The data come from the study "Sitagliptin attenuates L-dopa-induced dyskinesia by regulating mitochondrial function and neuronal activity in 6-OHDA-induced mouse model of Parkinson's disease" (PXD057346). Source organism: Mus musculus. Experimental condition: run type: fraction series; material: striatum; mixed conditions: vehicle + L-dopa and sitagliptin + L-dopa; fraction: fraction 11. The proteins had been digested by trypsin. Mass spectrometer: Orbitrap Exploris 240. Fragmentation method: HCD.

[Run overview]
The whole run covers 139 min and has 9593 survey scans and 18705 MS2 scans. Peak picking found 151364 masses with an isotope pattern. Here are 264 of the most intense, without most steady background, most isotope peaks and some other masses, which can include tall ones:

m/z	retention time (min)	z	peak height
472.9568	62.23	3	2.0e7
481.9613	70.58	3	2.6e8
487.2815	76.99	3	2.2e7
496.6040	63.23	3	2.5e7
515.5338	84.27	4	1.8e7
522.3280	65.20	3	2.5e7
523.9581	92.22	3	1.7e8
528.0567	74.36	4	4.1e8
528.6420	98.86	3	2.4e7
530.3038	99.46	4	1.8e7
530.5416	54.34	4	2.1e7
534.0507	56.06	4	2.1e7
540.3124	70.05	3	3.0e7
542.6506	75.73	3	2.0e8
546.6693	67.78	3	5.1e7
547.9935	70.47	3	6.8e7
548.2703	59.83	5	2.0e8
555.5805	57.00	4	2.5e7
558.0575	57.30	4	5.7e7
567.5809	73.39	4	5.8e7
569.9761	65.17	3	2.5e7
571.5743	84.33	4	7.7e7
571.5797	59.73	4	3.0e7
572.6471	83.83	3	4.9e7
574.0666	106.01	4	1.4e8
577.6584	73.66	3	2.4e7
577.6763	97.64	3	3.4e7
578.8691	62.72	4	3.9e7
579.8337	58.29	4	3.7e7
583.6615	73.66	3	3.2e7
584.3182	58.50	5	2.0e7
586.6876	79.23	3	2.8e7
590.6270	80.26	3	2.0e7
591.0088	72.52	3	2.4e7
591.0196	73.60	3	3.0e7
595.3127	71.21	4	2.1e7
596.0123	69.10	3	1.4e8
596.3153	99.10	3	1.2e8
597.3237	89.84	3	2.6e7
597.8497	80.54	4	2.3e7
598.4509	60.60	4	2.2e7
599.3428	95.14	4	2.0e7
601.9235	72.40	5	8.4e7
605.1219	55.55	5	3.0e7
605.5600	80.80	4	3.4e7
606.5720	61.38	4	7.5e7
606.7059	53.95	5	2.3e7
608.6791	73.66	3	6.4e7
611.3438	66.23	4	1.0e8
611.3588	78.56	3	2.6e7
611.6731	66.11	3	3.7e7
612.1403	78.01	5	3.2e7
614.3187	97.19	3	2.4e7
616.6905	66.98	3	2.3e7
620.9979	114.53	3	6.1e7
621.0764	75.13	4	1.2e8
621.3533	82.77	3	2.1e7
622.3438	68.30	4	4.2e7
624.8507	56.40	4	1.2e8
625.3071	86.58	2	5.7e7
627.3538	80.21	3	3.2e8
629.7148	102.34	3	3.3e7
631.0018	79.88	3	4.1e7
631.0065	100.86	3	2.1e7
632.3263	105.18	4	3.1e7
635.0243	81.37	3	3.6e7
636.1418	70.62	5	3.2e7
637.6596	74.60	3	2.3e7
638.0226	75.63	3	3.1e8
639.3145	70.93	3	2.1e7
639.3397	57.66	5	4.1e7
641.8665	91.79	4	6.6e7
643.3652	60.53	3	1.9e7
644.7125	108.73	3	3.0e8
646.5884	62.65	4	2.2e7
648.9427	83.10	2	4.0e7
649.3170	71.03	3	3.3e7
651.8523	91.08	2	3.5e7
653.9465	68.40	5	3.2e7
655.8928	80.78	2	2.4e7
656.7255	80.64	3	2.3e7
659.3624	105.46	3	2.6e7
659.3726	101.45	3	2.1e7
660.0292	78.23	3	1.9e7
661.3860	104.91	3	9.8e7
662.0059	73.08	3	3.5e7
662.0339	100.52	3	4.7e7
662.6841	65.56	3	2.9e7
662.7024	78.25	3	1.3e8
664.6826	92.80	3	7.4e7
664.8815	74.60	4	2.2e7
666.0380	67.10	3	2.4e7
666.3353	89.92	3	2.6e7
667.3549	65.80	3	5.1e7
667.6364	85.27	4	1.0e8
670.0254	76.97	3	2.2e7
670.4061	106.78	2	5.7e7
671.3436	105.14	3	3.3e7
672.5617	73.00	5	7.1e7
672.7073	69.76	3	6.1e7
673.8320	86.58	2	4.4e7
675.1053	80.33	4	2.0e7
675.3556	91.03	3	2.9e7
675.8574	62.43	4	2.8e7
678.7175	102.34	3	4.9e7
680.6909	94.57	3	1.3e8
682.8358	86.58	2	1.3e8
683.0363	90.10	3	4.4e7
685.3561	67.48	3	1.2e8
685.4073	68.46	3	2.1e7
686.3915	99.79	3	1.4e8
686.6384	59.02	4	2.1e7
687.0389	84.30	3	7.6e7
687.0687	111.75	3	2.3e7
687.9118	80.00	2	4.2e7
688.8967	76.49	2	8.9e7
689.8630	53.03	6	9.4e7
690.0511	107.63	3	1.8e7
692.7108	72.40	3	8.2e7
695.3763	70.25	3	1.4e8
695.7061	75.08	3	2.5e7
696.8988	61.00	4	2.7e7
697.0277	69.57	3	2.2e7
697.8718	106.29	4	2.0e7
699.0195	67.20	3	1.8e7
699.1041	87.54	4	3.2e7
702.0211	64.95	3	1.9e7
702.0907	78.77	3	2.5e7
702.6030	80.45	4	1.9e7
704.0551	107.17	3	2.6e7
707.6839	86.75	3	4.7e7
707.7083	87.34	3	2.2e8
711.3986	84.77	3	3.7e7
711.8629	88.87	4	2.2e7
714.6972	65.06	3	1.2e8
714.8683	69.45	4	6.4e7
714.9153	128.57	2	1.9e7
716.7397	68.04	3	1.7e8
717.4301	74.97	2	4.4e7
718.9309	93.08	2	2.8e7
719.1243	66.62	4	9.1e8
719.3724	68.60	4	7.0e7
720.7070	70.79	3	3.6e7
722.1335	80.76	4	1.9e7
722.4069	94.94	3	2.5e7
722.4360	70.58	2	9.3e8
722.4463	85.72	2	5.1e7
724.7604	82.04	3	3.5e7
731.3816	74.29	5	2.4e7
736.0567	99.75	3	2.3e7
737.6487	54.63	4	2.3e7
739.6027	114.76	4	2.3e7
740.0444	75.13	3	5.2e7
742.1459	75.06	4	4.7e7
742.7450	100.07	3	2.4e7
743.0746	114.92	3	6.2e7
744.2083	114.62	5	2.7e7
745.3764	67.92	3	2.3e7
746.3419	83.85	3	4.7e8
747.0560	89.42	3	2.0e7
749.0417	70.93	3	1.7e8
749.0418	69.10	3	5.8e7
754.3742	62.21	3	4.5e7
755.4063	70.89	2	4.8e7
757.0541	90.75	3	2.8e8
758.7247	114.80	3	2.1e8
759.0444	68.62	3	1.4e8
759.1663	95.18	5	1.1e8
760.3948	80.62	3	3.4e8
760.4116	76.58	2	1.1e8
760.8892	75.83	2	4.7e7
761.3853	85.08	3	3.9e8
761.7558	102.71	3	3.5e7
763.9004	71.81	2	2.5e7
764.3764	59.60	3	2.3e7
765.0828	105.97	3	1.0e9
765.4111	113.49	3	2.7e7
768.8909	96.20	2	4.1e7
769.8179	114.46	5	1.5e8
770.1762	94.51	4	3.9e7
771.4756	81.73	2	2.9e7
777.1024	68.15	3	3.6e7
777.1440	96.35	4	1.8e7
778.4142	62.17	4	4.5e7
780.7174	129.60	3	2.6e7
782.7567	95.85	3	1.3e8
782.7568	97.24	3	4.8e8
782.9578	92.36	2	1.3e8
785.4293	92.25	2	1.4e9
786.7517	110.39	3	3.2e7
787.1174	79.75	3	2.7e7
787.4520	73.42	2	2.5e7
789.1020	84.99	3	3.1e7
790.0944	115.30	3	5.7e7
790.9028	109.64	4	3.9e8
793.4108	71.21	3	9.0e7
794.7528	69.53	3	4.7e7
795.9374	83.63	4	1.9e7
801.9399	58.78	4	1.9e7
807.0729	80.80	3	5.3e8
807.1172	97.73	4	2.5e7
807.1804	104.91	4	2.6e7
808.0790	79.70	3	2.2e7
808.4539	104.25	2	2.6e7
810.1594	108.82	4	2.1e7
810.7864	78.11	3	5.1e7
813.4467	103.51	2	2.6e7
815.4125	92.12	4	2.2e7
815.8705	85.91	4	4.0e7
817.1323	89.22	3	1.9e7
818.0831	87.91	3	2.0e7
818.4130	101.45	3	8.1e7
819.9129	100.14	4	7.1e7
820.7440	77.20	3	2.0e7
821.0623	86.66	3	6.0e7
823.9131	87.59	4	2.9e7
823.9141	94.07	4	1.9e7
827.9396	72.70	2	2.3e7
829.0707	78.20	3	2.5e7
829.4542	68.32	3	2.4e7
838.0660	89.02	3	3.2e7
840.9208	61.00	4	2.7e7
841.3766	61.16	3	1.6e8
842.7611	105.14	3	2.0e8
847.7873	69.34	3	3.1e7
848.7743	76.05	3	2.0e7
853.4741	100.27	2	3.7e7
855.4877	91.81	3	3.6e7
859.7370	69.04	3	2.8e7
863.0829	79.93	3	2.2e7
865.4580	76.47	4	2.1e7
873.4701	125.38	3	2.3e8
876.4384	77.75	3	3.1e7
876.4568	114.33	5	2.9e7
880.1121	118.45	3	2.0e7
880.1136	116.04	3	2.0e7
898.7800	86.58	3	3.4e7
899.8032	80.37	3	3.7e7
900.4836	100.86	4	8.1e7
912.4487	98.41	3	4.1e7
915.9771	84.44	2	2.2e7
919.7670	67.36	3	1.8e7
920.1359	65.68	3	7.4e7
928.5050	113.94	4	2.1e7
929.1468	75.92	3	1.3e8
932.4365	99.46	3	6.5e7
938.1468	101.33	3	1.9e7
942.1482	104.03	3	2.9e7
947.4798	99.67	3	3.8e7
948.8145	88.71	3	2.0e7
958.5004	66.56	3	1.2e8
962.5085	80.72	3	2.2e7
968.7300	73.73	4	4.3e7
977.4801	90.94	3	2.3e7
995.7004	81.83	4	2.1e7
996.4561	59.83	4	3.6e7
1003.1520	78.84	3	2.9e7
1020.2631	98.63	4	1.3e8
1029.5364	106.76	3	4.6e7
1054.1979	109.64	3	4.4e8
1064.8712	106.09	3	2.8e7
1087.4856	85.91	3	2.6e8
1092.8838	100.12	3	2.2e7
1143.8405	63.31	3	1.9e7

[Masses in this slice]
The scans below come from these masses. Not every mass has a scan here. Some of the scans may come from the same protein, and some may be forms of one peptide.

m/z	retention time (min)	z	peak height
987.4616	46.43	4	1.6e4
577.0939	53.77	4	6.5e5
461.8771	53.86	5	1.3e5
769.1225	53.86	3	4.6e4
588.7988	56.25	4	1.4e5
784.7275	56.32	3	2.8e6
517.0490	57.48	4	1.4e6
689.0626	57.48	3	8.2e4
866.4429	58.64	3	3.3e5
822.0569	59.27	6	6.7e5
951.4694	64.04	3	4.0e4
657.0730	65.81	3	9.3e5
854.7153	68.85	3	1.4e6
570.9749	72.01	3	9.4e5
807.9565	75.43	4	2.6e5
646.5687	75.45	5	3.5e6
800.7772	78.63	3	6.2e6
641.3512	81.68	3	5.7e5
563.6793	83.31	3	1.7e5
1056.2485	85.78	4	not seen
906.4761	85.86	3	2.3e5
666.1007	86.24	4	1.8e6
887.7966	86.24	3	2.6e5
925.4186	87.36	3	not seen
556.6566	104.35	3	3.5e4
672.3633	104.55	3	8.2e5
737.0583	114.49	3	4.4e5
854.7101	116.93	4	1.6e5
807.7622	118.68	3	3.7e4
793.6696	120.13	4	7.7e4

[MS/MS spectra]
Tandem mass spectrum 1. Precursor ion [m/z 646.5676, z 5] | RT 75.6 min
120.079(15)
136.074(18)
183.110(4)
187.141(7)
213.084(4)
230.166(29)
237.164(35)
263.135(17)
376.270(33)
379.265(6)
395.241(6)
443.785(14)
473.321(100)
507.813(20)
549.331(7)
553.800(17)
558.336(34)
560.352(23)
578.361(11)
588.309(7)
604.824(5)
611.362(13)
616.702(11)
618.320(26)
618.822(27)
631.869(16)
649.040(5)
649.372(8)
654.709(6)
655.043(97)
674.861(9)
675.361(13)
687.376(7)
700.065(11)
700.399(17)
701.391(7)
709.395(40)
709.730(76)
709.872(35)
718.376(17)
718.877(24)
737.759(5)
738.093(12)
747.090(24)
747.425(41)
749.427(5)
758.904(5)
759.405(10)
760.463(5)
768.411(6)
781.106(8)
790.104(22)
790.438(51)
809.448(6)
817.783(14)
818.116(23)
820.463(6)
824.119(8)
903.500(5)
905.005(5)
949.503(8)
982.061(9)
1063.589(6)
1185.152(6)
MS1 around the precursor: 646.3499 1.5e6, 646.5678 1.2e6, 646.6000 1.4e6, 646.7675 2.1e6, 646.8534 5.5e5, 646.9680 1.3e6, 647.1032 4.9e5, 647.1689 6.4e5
Suggested sequence: [+229.1629]-K[+229.1629]VAEQTFIK[+229.1629]DDYLETLSSPK[+229.1629], very high, 99%
Peak annotations:
- 473.321: y2
- 655.043: b11(3+)
- 709.730: b12(3+) 13C
- 790.438: b14(3+) 13C
- 747.425: b13(3+) 13C
- 709.395: b12(3+)
- 237.164: y2(2+)
- 558.336: b6(2+)
- 376.270: y1
- 230.166: whole tag
- 747.090: b13(3+)
- 560.352: y3
- 790.104: b14(3+)
- 507.813: b5(2+)
- 136.074: immonium Y
- 631.869: b7(2+)
- 120.079: immonium F
- 443.785: b4(2+)
- 578.361: b9(3+)
- 616.702: b10(3+)
- 982.061: b11(2+)
- 549.331: b6-H2O(2+)
- 588.309: internal K[+229.1629]DD
- 701.391: internal IK[+229.1629]DD
- 1063.589: b12(2+)
- 379.265: b3(2+)
- 760.463: y5

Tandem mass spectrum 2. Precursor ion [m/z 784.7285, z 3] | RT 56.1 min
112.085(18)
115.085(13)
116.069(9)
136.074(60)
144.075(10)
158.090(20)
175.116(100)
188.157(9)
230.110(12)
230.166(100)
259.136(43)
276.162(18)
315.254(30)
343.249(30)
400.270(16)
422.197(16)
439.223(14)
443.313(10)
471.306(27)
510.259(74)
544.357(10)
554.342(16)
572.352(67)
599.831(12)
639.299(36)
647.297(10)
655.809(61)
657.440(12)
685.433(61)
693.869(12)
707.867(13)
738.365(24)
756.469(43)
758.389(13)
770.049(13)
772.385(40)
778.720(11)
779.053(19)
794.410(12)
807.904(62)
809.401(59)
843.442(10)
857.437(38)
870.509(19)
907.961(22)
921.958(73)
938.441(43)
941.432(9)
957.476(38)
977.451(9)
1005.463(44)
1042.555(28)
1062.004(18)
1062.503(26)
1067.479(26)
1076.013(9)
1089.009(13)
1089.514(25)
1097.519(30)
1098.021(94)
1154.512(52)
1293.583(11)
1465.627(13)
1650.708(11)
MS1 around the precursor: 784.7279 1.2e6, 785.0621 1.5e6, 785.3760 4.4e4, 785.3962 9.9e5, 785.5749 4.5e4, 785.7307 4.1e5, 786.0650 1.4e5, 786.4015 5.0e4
Suggested sequence: [+229.1629]-LGATLANGDRSEEAVEAYTR, very high, 99%
Peak annotations:
- 230.166: whole tag
- 175.116: y1
- 510.259: y4
- 921.958: b16(2+)
- 572.352: b4
- 807.904: b14(2+)
- 655.809: y11(2+)
- 685.433: b5
- 136.074: immonium Y
- 809.401: y7
- 1154.512: y10
- 1005.463: y19(2+)
- 259.136: y2-NH3
- 756.469: b6
- 938.441: y8
- 772.385: b13(2+)
- 957.476: b17(2+)
- 857.437: b15(2+)
- 639.299: y5
- 343.249: b1
- 315.254: a1
- 1042.555: b9
- 471.306: b3
- 1067.479: y9
- 738.365: y6
- 158.090: y1-NH3
- 779.053: precursor-NH3(3+)
- 870.509: b7
- 276.162: y2
- 112.085: immonium R-NH3
- 554.342: b4-H2O
- 422.197: y3-NH3
- 400.270: b2
- 439.223: y3
- 707.867: b12(2+)
- 1465.627: y13-NH3
- 657.440: a5
- 599.831: b10(2+)
- 230.110: internal GAT
- 778.720: precursor-H2O(3+)
- 1293.583: y11-NH3
- 1650.708: y15-NH3
- 443.313: a3
- 647.297: y11-NH3(2+)
- 544.357: a4
- 941.432: y17(2+)

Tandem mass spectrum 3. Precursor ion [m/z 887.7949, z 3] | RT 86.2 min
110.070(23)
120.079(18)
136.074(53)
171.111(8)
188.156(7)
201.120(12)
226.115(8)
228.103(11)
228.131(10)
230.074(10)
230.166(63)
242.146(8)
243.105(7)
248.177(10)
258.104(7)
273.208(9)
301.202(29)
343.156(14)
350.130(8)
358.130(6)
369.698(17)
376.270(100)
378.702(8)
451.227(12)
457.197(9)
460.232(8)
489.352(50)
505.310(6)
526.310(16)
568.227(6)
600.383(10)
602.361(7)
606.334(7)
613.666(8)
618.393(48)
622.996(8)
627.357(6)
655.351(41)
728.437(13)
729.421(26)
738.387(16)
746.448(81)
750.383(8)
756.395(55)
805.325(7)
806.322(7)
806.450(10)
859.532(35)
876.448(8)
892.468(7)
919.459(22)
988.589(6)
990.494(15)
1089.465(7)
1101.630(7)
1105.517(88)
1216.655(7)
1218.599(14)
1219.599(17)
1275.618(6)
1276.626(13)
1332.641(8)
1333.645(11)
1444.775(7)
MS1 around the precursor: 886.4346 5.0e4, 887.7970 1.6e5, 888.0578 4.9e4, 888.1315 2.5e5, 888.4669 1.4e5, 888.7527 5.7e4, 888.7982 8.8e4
Suggested sequence: [+229.1629]-APQETYADIGGLDNQIQEIK[+229.1629], very high, 99%
Peak annotations:
- 376.270: y1
- 1105.517: b8
- 746.448: y4
- 230.166: whole tag
- 756.395: b5
- 136.074: immonium Y
- 489.352: y2
- 618.393: y3
- 655.351: b4
- 859.532: y5
- 301.202: b1
- 729.421: y4-NH3
- 919.459: b6
- 1219.599: b9 13C
- 738.387: b5-H2O
- 526.310: b3
- 990.494: b7
- 1218.599: b9
- 343.156: internal LDN
- 728.437: y4-H2O
- 1333.645: b11 13C
- 600.383: y3-H2O
- 230.074: internal DN
- 228.131: internal IGG
- 273.208: a1
- 242.146: internal QI
- 171.111: internal IG
- 226.115: internal PQ
- 1332.641: b11
- 350.130: internal YAD
- 258.104: internal QE
- 1216.655: y8
- 243.105: internal NQ
- 1101.630: y7
- 1275.618: b10
- 627.357: a4
- 358.130: internal DNQ

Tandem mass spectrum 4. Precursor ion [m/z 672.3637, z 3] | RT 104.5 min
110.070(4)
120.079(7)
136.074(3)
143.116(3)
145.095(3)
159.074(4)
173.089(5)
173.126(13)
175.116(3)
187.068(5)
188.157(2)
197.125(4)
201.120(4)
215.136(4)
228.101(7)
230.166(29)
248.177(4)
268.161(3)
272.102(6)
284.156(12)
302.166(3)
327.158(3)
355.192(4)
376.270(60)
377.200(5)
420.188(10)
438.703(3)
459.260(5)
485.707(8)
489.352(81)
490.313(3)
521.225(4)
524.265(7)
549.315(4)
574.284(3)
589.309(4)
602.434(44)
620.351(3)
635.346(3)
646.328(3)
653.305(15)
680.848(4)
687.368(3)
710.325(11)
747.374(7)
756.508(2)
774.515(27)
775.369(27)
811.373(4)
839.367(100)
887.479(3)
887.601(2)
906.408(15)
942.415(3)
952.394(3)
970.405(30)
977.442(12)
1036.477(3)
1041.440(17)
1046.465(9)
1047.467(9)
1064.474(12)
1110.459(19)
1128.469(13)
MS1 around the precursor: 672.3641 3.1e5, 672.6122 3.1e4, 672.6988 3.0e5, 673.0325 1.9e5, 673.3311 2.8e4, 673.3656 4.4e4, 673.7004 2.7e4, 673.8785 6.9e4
Suggested sequence: [+229.1629]-M[+15.9949]FEGEMASLTAILK[+229.1629], very high, 99%
Peak annotations:
- 839.367: b5
- 489.352: y2
- 376.270: y1
- 602.434: y3
- 970.405: b6
- 230.166: whole tag
- 774.515: y5
- 775.369: b5-CH4SO
- 1110.459: b8-H2O
- 1041.440: b7
- 653.305: b3
- 906.408: b6-CH4SO
- 173.126: internal SL-CO
- 1128.469: b8
- 284.156: internal SLT-H2O
- 977.442: b7-CH4SO
- 1064.474: b8-CH4SO
- 710.325: b4
- 524.265: b2
- 120.079: immonium F
- 187.068: internal EG
- 173.089: internal TA
- 377.200: b1
- 197.125: internal LT-H2O
- 201.120: internal SL
- 589.309: b3-CH4SO
- 811.373: a5
- 159.074: internal AS
- 215.136: internal LT
- 952.394: b6-H2O
- 646.328: b4-CH4SO
- 302.166: internal SLT
- 145.095: internal TA-CO
- 942.415: a6
- 756.508: y5-H2O
- 887.601: y6

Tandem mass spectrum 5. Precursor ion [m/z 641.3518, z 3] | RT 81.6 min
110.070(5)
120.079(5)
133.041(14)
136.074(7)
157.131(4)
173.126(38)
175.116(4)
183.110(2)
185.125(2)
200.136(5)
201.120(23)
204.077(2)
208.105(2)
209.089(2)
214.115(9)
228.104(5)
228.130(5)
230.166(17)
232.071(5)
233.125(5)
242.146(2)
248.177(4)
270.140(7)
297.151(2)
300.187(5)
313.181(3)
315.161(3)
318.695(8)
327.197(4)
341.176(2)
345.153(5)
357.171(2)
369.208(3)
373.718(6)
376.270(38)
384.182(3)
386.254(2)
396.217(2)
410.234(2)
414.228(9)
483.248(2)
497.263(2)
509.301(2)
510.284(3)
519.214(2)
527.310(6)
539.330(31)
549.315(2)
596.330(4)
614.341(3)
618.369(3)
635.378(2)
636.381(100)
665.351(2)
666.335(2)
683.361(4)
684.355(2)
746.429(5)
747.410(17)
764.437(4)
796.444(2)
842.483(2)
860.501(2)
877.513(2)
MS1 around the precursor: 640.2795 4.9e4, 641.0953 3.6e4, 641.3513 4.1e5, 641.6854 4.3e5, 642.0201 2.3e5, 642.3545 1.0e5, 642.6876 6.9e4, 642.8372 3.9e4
Suggested sequence: NVIEAVYNRLNPYK[+229.1629], low, 45%
Peak annotations:
- 636.381: y3
- 376.270: y1
- 539.330: y2
- 230.166: whole tag
- 214.115: b2
- 318.695: y3(2+)
- 136.074: immonium Y
- 200.136: internal LN-CO
- 228.130: internal LN
- 683.361: b12-H2O(2+)
- 327.197: b3
- 618.369: y3-H2O

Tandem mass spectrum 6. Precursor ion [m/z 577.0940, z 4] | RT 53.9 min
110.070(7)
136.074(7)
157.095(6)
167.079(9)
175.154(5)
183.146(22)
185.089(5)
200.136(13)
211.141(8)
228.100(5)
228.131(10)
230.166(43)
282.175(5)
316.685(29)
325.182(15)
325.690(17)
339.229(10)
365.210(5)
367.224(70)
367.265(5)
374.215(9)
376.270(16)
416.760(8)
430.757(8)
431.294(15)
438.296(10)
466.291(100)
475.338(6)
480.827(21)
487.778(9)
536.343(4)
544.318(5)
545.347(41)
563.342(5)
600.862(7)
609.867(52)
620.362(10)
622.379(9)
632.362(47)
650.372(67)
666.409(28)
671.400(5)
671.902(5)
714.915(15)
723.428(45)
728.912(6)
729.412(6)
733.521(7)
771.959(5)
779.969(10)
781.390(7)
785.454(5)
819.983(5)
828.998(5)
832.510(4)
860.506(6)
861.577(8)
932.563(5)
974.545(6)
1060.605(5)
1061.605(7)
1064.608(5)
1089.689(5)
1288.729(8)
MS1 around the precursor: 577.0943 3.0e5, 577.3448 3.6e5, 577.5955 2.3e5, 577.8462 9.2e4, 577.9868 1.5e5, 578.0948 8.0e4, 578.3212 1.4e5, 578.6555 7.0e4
Suggested sequence: [+229.1629]-HVPSPLNLEEVQK[+229.1629]K[+229.1629], very high, 99%
Peak annotations:
- 466.291: b2
- 367.224: b1
- 650.372: b4
- 609.867: y6(2+)
- 632.362: b4-H2O
- 723.428: y8(2+)
- 230.166: whole tag
- 545.347: y5(2+)
- 316.685: b4-H2O(2+)
- 666.409: y7(2+)
- 183.146: internal PL-CO
- 480.827: y4(2+)
- 325.690: b4(2+)
- 376.270: y1
- 714.915: y8-NH3(2+)
- 431.294: y3(2+)
- 325.182: internal PLN
- 200.136: internal LN-CO
- 339.229: a1
- 438.296: a2
- 779.969: y9(2+)
- 228.131: internal LN
- 622.379: a4
- 487.778: b7(2+)
- 167.079: internal PS-H2O
- 374.215: b5(2+)
- 861.577: y3
- 430.757: b6(2+)
- 211.141: internal PL
- 110.070: immonium H
- 733.521: y2
- 600.862: y6-H2O(2+)
- 157.095: internal PS-CO
- 974.545: b7
- 860.506: b6
- 729.412: b5-H2O
- 544.318: b8(2+)
- 185.089: internal PS
- 365.210: b5-H2O(2+)
- 282.175: b3(2+)
- 563.342: b3
- 367.265: y2(2+)
- 1089.689: y5
- 819.983: y10-NH3(2+)
- 536.343: y5-H2O(2+)
- 832.510: a6

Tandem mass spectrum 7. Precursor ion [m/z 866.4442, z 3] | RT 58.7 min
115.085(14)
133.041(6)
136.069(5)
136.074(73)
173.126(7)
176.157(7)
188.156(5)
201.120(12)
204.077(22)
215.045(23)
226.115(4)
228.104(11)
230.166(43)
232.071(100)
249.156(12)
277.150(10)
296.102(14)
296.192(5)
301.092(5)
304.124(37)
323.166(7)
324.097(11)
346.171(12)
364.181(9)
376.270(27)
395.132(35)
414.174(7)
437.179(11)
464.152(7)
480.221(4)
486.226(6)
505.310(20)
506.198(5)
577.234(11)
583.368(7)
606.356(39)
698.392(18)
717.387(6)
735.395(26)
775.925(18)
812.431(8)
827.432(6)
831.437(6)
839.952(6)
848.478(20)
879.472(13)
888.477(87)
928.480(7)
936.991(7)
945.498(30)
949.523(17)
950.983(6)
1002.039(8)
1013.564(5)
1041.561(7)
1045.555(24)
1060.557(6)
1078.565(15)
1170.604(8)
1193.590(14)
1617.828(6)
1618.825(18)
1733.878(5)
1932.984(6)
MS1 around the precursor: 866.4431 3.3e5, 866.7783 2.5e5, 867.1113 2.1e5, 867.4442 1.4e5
Suggested sequence: AC[+57.0215]YLSINPQK[+229.1629]DETLETEK[+229.1629], very high, 99%
Peak annotations:
- 232.071: b2
- 888.477: y11(2+)
- 136.074: immonium Y
- 230.166: whole tag
- 606.356: y3
- 395.132: b3
- 945.498: y12(2+)
- 376.270: y1
- 735.395: y4
- 1045.555: y14(2+)
- 204.077: a2
- 848.478: y5
- 505.310: y2
- 698.392: internal PQK[+229.1629]D
- 775.925: y9(2+)
- 949.523: y6
- 1078.565: y7
- 296.102: internal C[+57.0215]Y-CO
- 1193.590: y8
- 879.472: y11-H2O(2+)
- 201.120: internal LS
- 346.171: internal YLS-H2O
- 249.156: internal YL-CO
- 324.097: internal C[+57.0215]Y
- 437.179: internal C[+57.0215]YL
- 577.234: b5-H2O
- 277.150: internal YL
- 364.181: internal YLS
- 1002.039: y13(2+)
- 936.991: y12-NH3(2+)
- 173.126: internal LS-CO
- 928.480: internal PQK[+229.1629]DET
- 583.368: internal PQK[+229.1629]
- 717.387: y4-H2O
- 133.041: immonium C(cam)
- 839.952: y10(2+)
- 827.432: internal PQK[+229.1629]DE
- 1060.557: y7-H2O
- 226.115: internal PQ

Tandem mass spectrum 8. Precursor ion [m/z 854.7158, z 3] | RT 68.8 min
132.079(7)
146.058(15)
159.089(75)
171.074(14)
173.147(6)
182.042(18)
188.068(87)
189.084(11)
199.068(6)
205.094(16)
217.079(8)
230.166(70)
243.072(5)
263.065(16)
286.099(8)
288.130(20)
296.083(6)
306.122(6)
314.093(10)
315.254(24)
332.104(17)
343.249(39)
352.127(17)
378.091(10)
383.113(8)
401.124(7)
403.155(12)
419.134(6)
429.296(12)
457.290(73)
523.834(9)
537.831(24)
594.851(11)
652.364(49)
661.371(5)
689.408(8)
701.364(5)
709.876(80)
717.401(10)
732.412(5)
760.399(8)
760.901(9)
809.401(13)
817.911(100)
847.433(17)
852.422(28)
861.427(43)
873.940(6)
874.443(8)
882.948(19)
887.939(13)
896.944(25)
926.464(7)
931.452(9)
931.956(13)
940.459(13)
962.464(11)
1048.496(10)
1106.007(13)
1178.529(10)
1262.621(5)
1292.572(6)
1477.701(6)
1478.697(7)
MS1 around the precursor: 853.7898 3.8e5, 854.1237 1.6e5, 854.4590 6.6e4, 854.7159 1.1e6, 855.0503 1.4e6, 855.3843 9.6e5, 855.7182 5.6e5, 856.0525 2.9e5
Suggested sequence: [+229.1629]-LNPYK[+229.1629]NDDTDSASTDDM[+15.9949]W, very high, 99%
Peak annotations:
- 817.911: b10(2+)
- 709.876: b8(2+)
- 159.089: immonium W
- 457.290: b2
- 230.166: whole tag
- 652.364: b7(2+)
- 861.427: b11(2+)
- 343.249: b1
- 852.422: b11-H2O(2+)
- 896.944: b12(2+)
- 315.254: a1
- 537.831: b5(2+)
- 288.130: y2-CH4SO
- 332.104: internal DDT
- 847.433: internal PYK[+229.1629]ND
- 352.127: y2
- 205.094: y1
- 263.065: internal DM[+15.9949]
- 171.074: internal ST-H2O
- 1106.007: b16(2+)
- 809.401: b10-NH3(2+)
- 940.459: b13(2+)
- 931.956: b13-H2O(2+) 13C
- 887.939: b12-H2O(2+)
- 429.296: a2
- 403.155: y3-CH4SO
- 594.851: b6(2+)
- 962.464: internal PYK[+229.1629]NDD
- 189.084: internal ST
- 378.091: internal DDM[+15.9949]
- 1048.496: b15(2+)
- 717.401: b4
- 314.093: internal DDT-H2O
- 760.901: b9(2+) 13C
- 931.452: b13-H2O(2+)
- 760.399: b9(2+)
- 217.079: internal DT
- 689.408: a4
- 199.068: internal DT-H2O
- 419.134: internal DTDS
- 732.412: internal NPYK[+229.1629]
- 701.364: b8-NH3(2+)

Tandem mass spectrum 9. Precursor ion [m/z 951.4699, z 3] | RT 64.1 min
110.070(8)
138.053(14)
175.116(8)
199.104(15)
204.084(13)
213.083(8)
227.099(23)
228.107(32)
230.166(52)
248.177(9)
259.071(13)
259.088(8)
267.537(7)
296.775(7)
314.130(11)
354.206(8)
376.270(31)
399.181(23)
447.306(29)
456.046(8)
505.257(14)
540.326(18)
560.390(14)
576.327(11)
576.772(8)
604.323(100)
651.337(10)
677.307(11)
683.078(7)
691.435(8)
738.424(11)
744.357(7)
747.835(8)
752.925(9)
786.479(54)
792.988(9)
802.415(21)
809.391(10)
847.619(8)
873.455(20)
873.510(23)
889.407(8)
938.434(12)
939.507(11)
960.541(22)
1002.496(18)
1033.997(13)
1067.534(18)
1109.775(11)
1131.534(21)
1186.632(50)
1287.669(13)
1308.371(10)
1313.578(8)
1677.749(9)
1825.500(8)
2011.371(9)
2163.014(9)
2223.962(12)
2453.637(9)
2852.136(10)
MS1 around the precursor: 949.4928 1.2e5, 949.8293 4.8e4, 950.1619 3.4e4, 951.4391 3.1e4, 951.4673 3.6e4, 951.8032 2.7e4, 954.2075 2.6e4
Suggested sequence: [+229.1629]-M[+15.9949]QVPTAEEM[+15.9949]SSLTPESSPELAK[+229.1629], very high, 99%
Peak annotations:
- 604.323: b3
- 786.479: y5
- 230.166: whole tag
- 1186.632: y9
- 376.270: y1
- 447.306: y2
- 227.099: internal PE
- 399.181: internal PTAE
- 873.510: y6
- 960.541: y7
- 802.415: b5
- 1131.534: b8
- 873.455: b6
- 540.326: b3-CH4SO
- 1067.534: b8-CH4SO
- 1002.496: b7
- 199.104: internal PT
- 560.390: y3
- 505.257: b2
- 1287.669: y10
- 576.327: a3
- 314.130: internal PES
- 738.424: b5-CH4SO
- 259.088: internal EE

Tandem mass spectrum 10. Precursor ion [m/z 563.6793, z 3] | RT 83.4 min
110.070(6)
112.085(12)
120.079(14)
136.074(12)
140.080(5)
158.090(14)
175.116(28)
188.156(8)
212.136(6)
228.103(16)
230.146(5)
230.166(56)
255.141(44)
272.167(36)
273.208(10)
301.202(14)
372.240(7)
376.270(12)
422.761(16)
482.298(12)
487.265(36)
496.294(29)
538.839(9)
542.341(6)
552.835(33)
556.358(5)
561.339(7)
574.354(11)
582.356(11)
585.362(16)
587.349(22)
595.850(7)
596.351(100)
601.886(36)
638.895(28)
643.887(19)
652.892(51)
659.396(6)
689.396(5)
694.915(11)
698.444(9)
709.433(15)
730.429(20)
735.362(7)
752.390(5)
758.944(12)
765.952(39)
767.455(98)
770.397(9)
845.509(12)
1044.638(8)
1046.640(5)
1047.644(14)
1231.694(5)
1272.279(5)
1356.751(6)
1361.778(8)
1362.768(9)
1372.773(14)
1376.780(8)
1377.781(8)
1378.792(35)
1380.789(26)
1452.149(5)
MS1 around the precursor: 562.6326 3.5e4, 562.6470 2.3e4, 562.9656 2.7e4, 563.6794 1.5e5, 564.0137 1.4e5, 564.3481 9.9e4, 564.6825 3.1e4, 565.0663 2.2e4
Suggested sequence: [+229.1629]-AADK[+229.1629]FLSLIPR, very high, 99%
Peak annotations:
- 596.351: b7(2+)
- 230.166: whole tag
- 652.892: b8(2+)
- 255.141: y2-NH3
- 272.167: y2
- 601.886: y8(2+)
- 487.265: b3
- 552.835: b6(2+)
- 496.294: b5(2+)
- 175.116: y1
- 587.349: b7-H2O(2+)
- 643.887: b8-H2O(2+)
- 585.362: y5
- 422.761: b4(2+)
- 709.433: b9(2+)
- 301.202: b1
- 158.090: y1-NH3
- 120.079: immonium F
- 845.509: y7
- 112.085: immonium R-NH3
- 694.915: y10(2+)
- 273.208: a1
- 698.444: y6
- 372.240: b2
- 659.396: y9(2+)

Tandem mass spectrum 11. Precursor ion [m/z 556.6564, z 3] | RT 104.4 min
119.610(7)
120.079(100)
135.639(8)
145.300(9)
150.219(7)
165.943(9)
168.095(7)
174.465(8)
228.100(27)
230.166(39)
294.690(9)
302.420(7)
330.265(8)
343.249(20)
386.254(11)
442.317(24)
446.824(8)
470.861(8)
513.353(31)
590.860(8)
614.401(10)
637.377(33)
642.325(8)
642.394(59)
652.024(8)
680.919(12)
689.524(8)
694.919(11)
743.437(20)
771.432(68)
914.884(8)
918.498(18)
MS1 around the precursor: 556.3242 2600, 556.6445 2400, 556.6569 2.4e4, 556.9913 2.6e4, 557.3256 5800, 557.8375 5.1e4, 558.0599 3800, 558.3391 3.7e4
Suggested sequence: [+229.1629]-IVAEEFLK[+229.1629]NF, very high, 99%
Peak annotations:
- 120.079: immonium F
- 771.432: b5
- 642.394: b4
- 230.166: whole tag
- 637.377: y3
- 513.353: b3
- 442.317: b2
- 743.437: a5
- 343.249: b1
- 918.498: b6
- 694.919: b8(2+)
- 614.401: a4

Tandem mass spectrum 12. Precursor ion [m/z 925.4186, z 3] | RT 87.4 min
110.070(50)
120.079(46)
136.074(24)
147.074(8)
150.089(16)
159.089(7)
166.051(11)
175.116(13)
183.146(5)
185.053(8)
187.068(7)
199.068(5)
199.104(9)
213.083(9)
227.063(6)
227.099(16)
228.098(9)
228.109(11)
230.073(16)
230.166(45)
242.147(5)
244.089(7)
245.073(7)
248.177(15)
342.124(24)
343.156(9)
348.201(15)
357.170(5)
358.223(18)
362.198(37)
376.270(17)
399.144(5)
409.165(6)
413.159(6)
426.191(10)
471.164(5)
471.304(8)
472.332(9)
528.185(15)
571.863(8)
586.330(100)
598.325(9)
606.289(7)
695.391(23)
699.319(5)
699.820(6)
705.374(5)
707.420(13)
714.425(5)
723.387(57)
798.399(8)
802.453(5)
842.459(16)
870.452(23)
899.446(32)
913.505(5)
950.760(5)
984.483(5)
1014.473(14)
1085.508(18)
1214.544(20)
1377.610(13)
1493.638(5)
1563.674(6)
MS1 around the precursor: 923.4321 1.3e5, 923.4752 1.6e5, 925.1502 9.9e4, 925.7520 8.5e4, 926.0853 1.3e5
Suggested sequence: [+229.1629]-QIDHFPEDADYEADTAEYFLR, very high, 99%
Peak annotations:
- 586.330: b3
- 723.387: b4
- 110.070: immonium H
- 120.079: immonium F
- 230.166: whole tag
- 362.198: b4(2+)
- 899.446: y7
- 136.074: immonium Y
- 342.124: internal PED
- 870.452: b5
- 695.391: a4
- 1214.544: y10
- 358.223: b1
- 1085.508: y9
- 842.459: a5
- 227.099: internal PE
- 528.185: internal PEDAD
- 1014.473: y8
- 1377.610: y11
- 175.116: y1
- 598.325: y4
- 199.104: internal PE-CO
- 471.304: b2
- 798.399: y6
- 187.068: internal DA
- 606.289: b8(2+)
- 245.073: internal ED
- 699.820: b10(2+) 13C
- 227.063: internal ED-H2O
- 1563.674: y13
- 413.159: internal PEDA
- 699.319: b10(2+)
- 705.374: b4-H2O

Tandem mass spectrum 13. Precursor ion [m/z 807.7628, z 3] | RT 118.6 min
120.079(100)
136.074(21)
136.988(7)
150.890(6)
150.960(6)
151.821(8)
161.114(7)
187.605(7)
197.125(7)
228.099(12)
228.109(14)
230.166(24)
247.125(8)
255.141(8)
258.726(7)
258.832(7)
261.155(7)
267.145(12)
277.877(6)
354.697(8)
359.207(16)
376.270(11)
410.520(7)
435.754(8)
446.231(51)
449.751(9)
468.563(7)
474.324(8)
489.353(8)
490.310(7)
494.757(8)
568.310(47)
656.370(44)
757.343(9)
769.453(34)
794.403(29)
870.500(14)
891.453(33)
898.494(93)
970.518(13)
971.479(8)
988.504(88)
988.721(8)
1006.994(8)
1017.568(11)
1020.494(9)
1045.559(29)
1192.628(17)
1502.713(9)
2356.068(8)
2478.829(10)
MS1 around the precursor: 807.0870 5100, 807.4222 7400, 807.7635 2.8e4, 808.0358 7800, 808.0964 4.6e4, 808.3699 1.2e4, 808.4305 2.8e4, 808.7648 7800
Suggested sequence: [+229.1629]-EPSLLEFFLQPPPEPGAAPR, very high, 99%
Peak annotations:
- 120.079: immonium F
- 898.494: b6
- 988.504: y10
- 446.231: y9(2+)
- 568.310: y6
- 656.370: b4
- 769.453: b5
- 891.453: y9
- 794.403: y8
- 1045.559: b7
- 230.166: whole tag
- 1192.628: b8
- 359.207: b1
- 870.500: a6
- 1017.568: a7
- 255.141: y2-NH3
- 971.479: y10-NH3
- 494.757: y10(2+)
- 261.155: internal FL

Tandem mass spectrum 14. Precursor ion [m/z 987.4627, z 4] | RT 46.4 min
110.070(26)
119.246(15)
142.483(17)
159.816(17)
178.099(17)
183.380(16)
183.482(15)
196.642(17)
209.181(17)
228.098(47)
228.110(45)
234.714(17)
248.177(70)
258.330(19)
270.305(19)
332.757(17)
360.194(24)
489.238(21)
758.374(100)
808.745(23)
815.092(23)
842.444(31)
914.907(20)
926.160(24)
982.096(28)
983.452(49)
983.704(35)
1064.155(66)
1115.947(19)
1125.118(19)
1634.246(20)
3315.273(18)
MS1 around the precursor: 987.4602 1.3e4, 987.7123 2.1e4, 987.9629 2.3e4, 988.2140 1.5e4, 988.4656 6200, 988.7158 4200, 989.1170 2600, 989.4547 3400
Suggested sequence: unidentified

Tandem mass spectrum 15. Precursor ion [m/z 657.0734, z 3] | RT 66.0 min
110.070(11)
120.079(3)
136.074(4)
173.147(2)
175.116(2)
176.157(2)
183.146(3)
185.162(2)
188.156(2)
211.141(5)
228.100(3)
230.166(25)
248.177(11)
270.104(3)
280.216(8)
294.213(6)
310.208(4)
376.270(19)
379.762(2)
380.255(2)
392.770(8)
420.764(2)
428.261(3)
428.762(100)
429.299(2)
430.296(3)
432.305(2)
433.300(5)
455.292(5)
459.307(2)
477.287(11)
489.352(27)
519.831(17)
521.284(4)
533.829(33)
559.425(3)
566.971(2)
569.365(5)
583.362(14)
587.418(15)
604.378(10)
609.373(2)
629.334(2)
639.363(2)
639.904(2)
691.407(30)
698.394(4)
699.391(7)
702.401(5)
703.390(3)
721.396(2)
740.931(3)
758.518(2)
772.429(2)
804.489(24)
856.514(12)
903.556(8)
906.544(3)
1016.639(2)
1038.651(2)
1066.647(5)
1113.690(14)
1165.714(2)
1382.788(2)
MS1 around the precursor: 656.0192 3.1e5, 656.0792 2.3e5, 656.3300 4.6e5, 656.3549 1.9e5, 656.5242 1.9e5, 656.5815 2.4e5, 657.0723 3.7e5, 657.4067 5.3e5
Suggested sequence: [+229.1629]-K[+229.1629]PGDPLVISDIK[+229.1629], very high, 99%
Peak annotations:
- 428.762: b4(2+)
- 533.829: b6(2+)
- 691.407: y4
- 489.352: y2
- 230.166: whole tag
- 804.489: y5
- 376.270: y1
- 587.418: b1
- 583.362: b7(2+)
- 1113.690: y8
- 856.514: b4
- 477.287: b5(2+)
- 604.378: y3
- 903.556: y6
- 294.213: b1(2+)
- 211.141: internal PL
- 1066.647: b6
- 310.208: internal PLV
- 270.104: internal PGD
- 183.146: internal PL-CO
- 559.425: a1
- 740.931: b10(2+)
- 1382.788: y11
- 639.904: b8(2+)
- 1165.714: b7
- 1016.639: y7
- 1038.651: a6

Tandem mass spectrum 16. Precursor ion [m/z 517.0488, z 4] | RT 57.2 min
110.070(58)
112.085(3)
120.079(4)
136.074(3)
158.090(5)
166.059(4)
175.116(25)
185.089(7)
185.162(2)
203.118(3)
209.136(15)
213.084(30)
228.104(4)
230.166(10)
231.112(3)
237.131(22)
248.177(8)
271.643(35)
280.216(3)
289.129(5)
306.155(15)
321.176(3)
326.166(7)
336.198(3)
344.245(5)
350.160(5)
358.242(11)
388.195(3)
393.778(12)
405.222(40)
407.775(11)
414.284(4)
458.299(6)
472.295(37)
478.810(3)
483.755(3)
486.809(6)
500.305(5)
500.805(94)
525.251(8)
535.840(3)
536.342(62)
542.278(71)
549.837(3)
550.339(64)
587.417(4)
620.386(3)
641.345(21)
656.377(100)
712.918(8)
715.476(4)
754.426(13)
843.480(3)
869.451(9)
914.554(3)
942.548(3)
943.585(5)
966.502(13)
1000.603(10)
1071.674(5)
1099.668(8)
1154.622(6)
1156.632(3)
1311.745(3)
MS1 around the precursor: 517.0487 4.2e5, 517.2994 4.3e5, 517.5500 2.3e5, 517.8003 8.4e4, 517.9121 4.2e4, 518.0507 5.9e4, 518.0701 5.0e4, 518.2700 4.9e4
Suggested sequence: [+229.1629]-K[+229.1629]QVEGVPDLVHVMR, very high, 99%
Peak annotations:
- 656.377: b8(2+)
- 500.805: b5(2+)
- 542.278: y4
- 550.339: b6(2+)
- 110.070: immonium H
- 405.222: y3
- 472.295: b4(2+)
- 271.643: y4(2+)
- 213.084: internal PD
- 175.116: y1
- 237.131: internal VH
- 641.345: y5
- 209.136: internal VH-CO
- 306.155: y2
- 754.426: y6
- 966.502: y8
- 358.242: b2(2+)
- 407.775: b3(2+)
- 230.166: whole tag
- 1000.603: b5
- 869.451: y7
- 1099.668: b6
- 712.918: b9(2+)
- 525.251: y4-NH3
- 185.089: internal PD-CO
- 326.166: internal PDL
- 289.129: y2-NH3
- 943.585: b4
- 1071.674: a6
- 158.090: y1-NH3
- 587.417: b1
- 715.476: b2
- 321.176: y5(2+)
- 483.755: y8(2+)
- 336.198: internal VHV
- 203.118: internal VM-CO
- 231.112: internal VM
- 388.195: y3-NH3
- 1311.745: b8
- 112.085: immonium R-NH3

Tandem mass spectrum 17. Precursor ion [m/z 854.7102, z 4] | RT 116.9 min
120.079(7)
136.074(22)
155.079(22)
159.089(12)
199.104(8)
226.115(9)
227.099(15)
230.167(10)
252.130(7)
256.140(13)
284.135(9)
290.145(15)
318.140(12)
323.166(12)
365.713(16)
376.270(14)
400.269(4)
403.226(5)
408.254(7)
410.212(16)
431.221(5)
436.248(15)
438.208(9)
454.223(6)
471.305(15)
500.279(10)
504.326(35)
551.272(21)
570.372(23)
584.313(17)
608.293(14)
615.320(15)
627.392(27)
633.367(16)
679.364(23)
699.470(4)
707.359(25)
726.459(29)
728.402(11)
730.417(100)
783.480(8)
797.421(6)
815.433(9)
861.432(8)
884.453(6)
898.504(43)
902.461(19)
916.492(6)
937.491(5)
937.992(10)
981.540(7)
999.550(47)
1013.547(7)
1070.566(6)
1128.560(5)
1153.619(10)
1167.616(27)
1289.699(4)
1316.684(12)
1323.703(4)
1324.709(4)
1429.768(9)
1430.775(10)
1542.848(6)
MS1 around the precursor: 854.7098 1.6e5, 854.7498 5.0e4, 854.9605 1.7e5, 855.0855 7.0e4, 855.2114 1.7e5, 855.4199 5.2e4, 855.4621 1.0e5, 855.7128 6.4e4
Suggested sequence: [+229.1629]-GLAVGVGDTPGYLLPPQLN[+0.9840]GVPGPWPEGAK[+229.1629], high, 85%
Peak annotations:
- 730.417: y5
- 999.550: b9
- 898.504: b8
- 504.326: y3
- 726.459: b6
- 627.392: b5
- 1167.616: y9
- 570.372: b4
- 155.079: internal PG
- 136.074: immonium Y
- 551.272: internal PPQLN[+0.9840]
- 584.313: y9(2+)
- 633.367: y4
- 365.713: y5(2+)
- 436.248: internal LPPQ
- 471.305: b3
- 227.099: internal PE
- 608.293: internal PPQLN[+0.9840]G
- 376.270: y1
- 256.140: internal PW-CO
- 318.140: internal PGY
- 323.166: internal PPQ
- 1316.684: b12
- 159.089: immonium W
- 1153.619: b11
- 230.167: whole tag
- 1430.775: b13 13C
- 937.992: y16(2+) 13C
- 438.208: internal PGPW
- 226.115: internal PQ
- 1429.768: b13
- 284.135: internal PW
- 199.104: internal TP
- 783.480: b7
- 252.130: internal PGP
- 981.540: b9-H2O
- 1013.547: y7
- 1070.566: y8
- 916.492: y6
- 1542.848: b14
- 454.223: internal PQLN[+0.9840]
- 431.221: internal PGYL
- 937.491: y16(2+)
- 1324.709: y11 13C
- 400.269: b2
- 1323.703: y11

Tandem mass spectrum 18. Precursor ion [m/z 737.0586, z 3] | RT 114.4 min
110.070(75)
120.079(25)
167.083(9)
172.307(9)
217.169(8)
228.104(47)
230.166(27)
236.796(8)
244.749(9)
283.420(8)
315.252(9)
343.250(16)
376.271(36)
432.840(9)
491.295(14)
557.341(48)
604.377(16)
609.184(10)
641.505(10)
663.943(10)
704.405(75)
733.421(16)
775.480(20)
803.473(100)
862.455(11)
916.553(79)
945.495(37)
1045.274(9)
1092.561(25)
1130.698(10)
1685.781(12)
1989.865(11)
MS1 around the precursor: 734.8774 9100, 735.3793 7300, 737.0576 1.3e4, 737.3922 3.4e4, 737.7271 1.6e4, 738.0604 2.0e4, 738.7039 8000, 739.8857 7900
Suggested sequence: [+229.1629]-LVDFVIHFM[+15.9949]EEIDK[+229.1629], very high, 99%
Peak annotations:
- 803.473: b5
- 916.553: b6
- 704.405: b4
- 110.070: immonium H
- 557.341: b3
- 945.495: y6-CH4SO
- 376.271: y1
- 230.166: whole tag
- 1092.561: y7-CH4SO
- 120.079: immonium F
- 775.480: a5
- 604.377: y3
- 343.250: b1
- 733.421: y4
- 491.295: y2
- 862.455: y5
- 315.252: a1

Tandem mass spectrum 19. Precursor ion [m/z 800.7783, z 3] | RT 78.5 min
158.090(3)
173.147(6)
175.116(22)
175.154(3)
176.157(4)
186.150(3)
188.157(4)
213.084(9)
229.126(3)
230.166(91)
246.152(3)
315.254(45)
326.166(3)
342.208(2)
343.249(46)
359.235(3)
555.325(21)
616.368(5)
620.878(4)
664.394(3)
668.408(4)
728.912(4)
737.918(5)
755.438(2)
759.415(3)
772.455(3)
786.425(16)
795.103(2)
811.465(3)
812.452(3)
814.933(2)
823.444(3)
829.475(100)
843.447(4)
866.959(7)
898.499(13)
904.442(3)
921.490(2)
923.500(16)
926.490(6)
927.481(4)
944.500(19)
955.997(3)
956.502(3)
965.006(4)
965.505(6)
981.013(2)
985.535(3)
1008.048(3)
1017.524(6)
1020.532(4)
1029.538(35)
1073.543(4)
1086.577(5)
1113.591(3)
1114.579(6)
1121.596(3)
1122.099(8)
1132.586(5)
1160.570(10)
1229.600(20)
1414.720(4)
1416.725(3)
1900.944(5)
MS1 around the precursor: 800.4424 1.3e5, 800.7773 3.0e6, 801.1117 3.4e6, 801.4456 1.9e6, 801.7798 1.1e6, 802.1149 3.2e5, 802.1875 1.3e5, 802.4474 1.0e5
Suggested sequence: [+229.1629]-IPDISQK[+229.1629]SEN[+0.9840]GGVGSLLAR, very high, 99%
Peak annotations:
- 829.475: y9
- 230.166: whole tag
- 343.249: b1
- 315.254: a1
- 1029.538: y18(2+)
- 175.116: y1
- 555.325: b3
- 944.500: y10
- 786.425: b10(2+)
- 923.500: y16(2+)
- 898.499: internal PDISQK[+229.1629]
- 1160.570: y12
- 213.084: internal PD
- 866.959: y15(2+)
- 926.490: y10-H2O
- 965.505: b15(2+) 13C
- 616.368: y6
- 927.481: y10-NH3
- 728.912: b9(2+)
- 965.006: b15(2+)
- 843.447: b12(2+)
- 668.408: b4
- 1073.543: y11
- 620.878: b7(2+)
- 1020.532: y18-H2O(2+)
- 956.502: b15-H2O(2+) 13C
- 326.166: internal PDI
- 759.415: y13(2+)
- 158.090: y1-NH3
- 246.152: y2
- 772.455: y8
- 811.465: y9-H2O
- 812.452: y9-NH3
- 229.126: y2-NH3
- 823.444: y14(2+)
- 955.997: b15-H2O(2+)
- 359.235: y3
- 664.394: b8(2+)
- 755.438: b5
- 814.933: b11(2+)
- 342.208: y3-NH3
- 981.013: y17(2+)
- 795.103: precursor-NH3(3+)
- 921.490: b14(2+)

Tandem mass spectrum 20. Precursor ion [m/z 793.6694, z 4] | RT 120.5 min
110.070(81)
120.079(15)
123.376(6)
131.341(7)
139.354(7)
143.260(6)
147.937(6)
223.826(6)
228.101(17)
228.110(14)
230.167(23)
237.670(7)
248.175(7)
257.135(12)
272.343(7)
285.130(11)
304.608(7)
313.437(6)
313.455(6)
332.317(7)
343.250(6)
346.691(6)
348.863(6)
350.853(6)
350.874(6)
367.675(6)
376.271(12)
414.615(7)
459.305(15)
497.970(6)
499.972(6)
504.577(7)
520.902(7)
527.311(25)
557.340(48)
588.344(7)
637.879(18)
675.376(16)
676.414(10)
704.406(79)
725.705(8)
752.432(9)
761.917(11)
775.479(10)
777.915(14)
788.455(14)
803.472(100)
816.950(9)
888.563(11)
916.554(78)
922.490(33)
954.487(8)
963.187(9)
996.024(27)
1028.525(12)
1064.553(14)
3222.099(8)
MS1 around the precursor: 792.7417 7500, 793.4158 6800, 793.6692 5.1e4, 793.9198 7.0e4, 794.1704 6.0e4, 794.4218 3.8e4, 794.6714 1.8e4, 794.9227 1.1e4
Against scan 18, this peptide measures about 962.49 Da heavier. The peaks in common include that scan's b1, b3, b4, b5, b6 and y1.
Suggested sequence: [+229.1629]-LVDFVIHFM[+15.9949]EEIDK[+229.1629]EISEM[+15.9949]K[+229.1629], high, 90%
Peak annotations:
- 803.472: b5
- 110.070: immonium H
- 704.406: b4
- 916.554: b6
- 557.340: b3
- 527.311: b7(2+)
- 230.167: whole tag
- 675.376: y4-CH4SO
- 459.305: y2-CH4SO
- 120.079: immonium F
- 788.455: y5-CH4SO
- 257.135: internal HF-CO
- 376.271: y1
- 285.130: internal HF
- 888.563: a6
- 775.479: a5
- 676.414: a4
- 588.344: y3-CH4SO
- 343.250: b1

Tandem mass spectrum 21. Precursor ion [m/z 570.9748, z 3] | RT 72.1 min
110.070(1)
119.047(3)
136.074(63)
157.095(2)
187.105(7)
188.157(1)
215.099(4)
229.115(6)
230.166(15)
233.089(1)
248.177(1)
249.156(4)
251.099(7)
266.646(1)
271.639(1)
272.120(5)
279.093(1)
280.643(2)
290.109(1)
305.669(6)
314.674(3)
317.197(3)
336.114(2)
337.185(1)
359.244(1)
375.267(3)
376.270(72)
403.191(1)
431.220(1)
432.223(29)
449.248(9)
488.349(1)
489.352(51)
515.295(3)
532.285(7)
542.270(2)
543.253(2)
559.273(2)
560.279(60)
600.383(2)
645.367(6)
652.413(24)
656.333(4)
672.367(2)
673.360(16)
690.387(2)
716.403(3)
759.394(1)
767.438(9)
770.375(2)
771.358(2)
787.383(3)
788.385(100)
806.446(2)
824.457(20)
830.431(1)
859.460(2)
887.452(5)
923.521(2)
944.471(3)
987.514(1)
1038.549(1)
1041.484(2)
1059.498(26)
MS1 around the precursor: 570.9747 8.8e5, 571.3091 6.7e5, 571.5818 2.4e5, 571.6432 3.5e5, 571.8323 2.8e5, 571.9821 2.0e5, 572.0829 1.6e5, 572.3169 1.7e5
Suggested sequence: [+229.1629]-SDQLDVGDYIK[+229.1629], very high, 99%
Peak annotations:
- 788.385: b5
- 376.270: y1
- 136.074: immonium Y
- 560.279: b3
- 489.352: y2
- 432.223: b2
- 1059.498: b8
- 652.413: y3
- 824.457: y5
- 673.360: b4
- 230.166: whole tag
- 767.438: y4
- 187.105: internal DV-CO
- 251.099: internal DY-CO
- 532.285: a3
- 645.367: a4
- 229.115: internal LD
- 272.120: internal DVG
- 887.452: b6
- 215.099: internal DV
- 656.333: b4-NH3
- 944.471: b7
- 317.197: b1
- 923.521: y6
- 336.114: internal GDY
- 770.375: b5-H2O
- 806.446: y5-H2O
- 771.358: b5-NH3
- 543.253: b3-NH3
- 542.270: b3-H2O
- 1041.484: b8-H2O
- 157.095: internal VG
- 859.460: a6
- 359.244: y1-NH3
- 1038.549: y7
- 279.093: internal DY

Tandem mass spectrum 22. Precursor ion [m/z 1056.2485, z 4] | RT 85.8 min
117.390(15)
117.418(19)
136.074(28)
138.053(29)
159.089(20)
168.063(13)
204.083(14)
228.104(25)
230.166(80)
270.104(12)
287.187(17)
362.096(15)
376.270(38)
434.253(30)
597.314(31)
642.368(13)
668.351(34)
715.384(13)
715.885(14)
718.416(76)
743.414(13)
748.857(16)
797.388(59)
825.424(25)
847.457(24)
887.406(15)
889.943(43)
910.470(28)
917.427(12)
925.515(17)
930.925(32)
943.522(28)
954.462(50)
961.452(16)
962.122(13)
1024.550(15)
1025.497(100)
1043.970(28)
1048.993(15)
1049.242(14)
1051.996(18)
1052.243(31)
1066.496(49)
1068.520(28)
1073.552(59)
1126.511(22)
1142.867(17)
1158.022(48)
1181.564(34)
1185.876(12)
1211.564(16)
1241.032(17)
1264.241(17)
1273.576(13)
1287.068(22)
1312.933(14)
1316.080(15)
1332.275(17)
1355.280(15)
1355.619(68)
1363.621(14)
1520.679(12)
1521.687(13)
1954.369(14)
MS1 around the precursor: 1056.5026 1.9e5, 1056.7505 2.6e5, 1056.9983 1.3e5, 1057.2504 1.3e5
Suggested sequence: [+229.1629]-GFYAEIDWERYNSPELDEEGYSIRPEEPGSTK[+229.1629], very high, 99%
Peak annotations:
- 1025.497: b7
- 230.166: whole tag
- 718.416: y5
- 797.388: b5
- 1073.552: y8
- 954.462: y15(2+)
- 1066.496: y25(3+)
- 1158.022: b17(2+)
- 889.943: y14(2+)
- 376.270: y1
- 1181.564: y19(2+)
- 668.351: b4
- 930.925: b13(2+)
- 1052.243: precursor-NH3(4+) 13C
- 597.314: b3
- 434.253: b2
- 910.470: b6
- 1068.520: y17(2+)
- 136.074: immonium Y
- 1043.970: b15(2+)
- 825.424: y13(2+)
- 847.457: y6
- 1287.068: b19(2+)
- 159.089: immonium W
- 1051.996: precursor-NH3(4+)
- 287.187: b1
- 1211.564: b8
- 748.857: b10(2+)
- 961.452: y23(3+)
- 887.406: b12(2+)
- 715.885: y11(2+) 13C
- 1363.621: y22(2+)
- 1273.576: y21-NH3(2+)
- 715.384: y11(2+)

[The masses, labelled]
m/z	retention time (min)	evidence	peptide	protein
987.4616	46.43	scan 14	unlabelled	-
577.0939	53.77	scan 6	[+229.1629]-HVPSPLNLEEVQK[+229.1629]K[+229.1629]	Sgip1
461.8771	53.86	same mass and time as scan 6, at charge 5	[+229.1629]-HVPSPLNLEEVQK[+229.1629]K[+229.1629]	Sgip1
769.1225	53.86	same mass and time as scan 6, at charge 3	[+229.1629]-HVPSPLNLEEVQK[+229.1629]K[+229.1629]	Sgip1
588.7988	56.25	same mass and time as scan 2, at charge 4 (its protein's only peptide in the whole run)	[+229.1629]-LGATLANGDRSEEAVEAYTR	Pex5l (rests on one peptide)
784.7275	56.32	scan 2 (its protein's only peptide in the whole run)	[+229.1629]-LGATLANGDRSEEAVEAYTR	Pex5l (rests on one peptide)
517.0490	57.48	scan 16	[+229.1629]-K[+229.1629]QVEGVPDLVHVMR	Ppm1a
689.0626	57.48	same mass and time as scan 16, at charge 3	[+229.1629]-K[+229.1629]QVEGVPDLVHVMR	Ppm1a
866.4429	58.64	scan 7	AC[+57.0215]YLSINPQK[+229.1629]DETLETEK[+229.1629]	Actr1a
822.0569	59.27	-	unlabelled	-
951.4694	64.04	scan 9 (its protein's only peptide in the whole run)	[+229.1629]-M[+15.9949]QVPTAEEM[+15.9949]SSLTPESSPELAK[+229.1629]	Brsk1 (rests on one peptide)
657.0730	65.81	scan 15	[+229.1629]-K[+229.1629]PGDPLVISDIK[+229.1629]	Grip1
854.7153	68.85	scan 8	[+229.1629]-LNPYK[+229.1629]NDDTDSASTDDM[+15.9949]W	Ppm1a
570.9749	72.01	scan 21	[+229.1629]-SDQLDVGDYIK[+229.1629]	Grip1
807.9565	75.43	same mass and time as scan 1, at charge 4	[+229.1629]-K[+229.1629]VAEQTFIK[+229.1629]DDYLETLSSPK[+229.1629]	Sgip1
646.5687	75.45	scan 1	[+229.1629]-K[+229.1629]VAEQTFIK[+229.1629]DDYLETLSSPK[+229.1629]	Sgip1
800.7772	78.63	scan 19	[+229.1629]-IPDISQK[+229.1629]SEN[+0.9840]GGVGSLLAR	Sgip1
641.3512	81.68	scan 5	NVIEAVYNRLNPYK[+229.1629] (only a guess)	Ppm1a, if the peptide is right
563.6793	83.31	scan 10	[+229.1629]-AADK[+229.1629]FLSLIPR	Fhip1b
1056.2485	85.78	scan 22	[+229.1629]-GFYAEIDWERYNSPELDEEGYSIRPEEPGSTK[+229.1629]	Sgip1
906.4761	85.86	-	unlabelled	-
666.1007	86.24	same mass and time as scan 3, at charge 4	[+229.1629]-APQETYADIGGLDNQIQEIK[+229.1629]	Psmc1
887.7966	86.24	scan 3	[+229.1629]-APQETYADIGGLDNQIQEIK[+229.1629]	Psmc1
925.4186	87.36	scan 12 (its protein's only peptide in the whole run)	[+229.1629]-QIDHFPEDADYEADTAEYFLR	Cacng2 (rests on one peptide)
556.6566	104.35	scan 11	[+229.1629]-IVAEEFLK[+229.1629]NF	Arpc4
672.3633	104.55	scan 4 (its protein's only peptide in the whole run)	[+229.1629]-M[+15.9949]FEGEMASLTAILK[+229.1629]	Fn3krp (rests on one peptide)
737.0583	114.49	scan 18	[+229.1629]-LVDFVIHFM[+15.9949]EEIDK[+229.1629]	Arpc4
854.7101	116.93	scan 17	[+229.1629]-GLAVGVGDTPGYLLPPQLN[+0.9840]GVPGPWPEGAK[+229.1629]	Fhip1b
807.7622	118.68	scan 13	[+229.1629]-EPSLLEFFLQPPPEPGAAPR	Fhip1b
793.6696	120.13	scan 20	[+229.1629]-LVDFVIHFM[+15.9949]EEIDK[+229.1629]EISEM[+15.9949]K[+229.1629]	Arpc4

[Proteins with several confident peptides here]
- Scans 1, 6, 19 and 22: 4 peptides of SH3-containing GRB2-like protein 3-interacting protein 1 (Sgip1, Q8VD37). These scans cover residues 66-97, 368-400 and 734-752 of its 806 residues.
- Scans 8 and 16: 2 peptides of Protein phosphatase 1A (Ppm1a, P49443). These scans cover residues 322-335 and 365-382 of its 382 residues. Scan 5 may belong here too.
- Scans 10, 13 and 17: 3 peptides of FHF complex subunit HOOK-interacting protein 1B (Fhip1b, Q3U2I3). These scans cover residues 190-209, 449-459 and 618-647 of its 975 residues.
- Scans 11, 18 and 20: 3 peptides of Actin-related protein 2/3 complex subunit 4 (Arpc4, P59999). These scans cover residues 131-150 and 159-168 of its 168 residues.
- Scans 15 and 21: 2 peptides of Glutamate receptor-interacting protein 1 (Grip1, Q925T6). These scans cover residues 92-102 and 594-605 of its 1127 residues.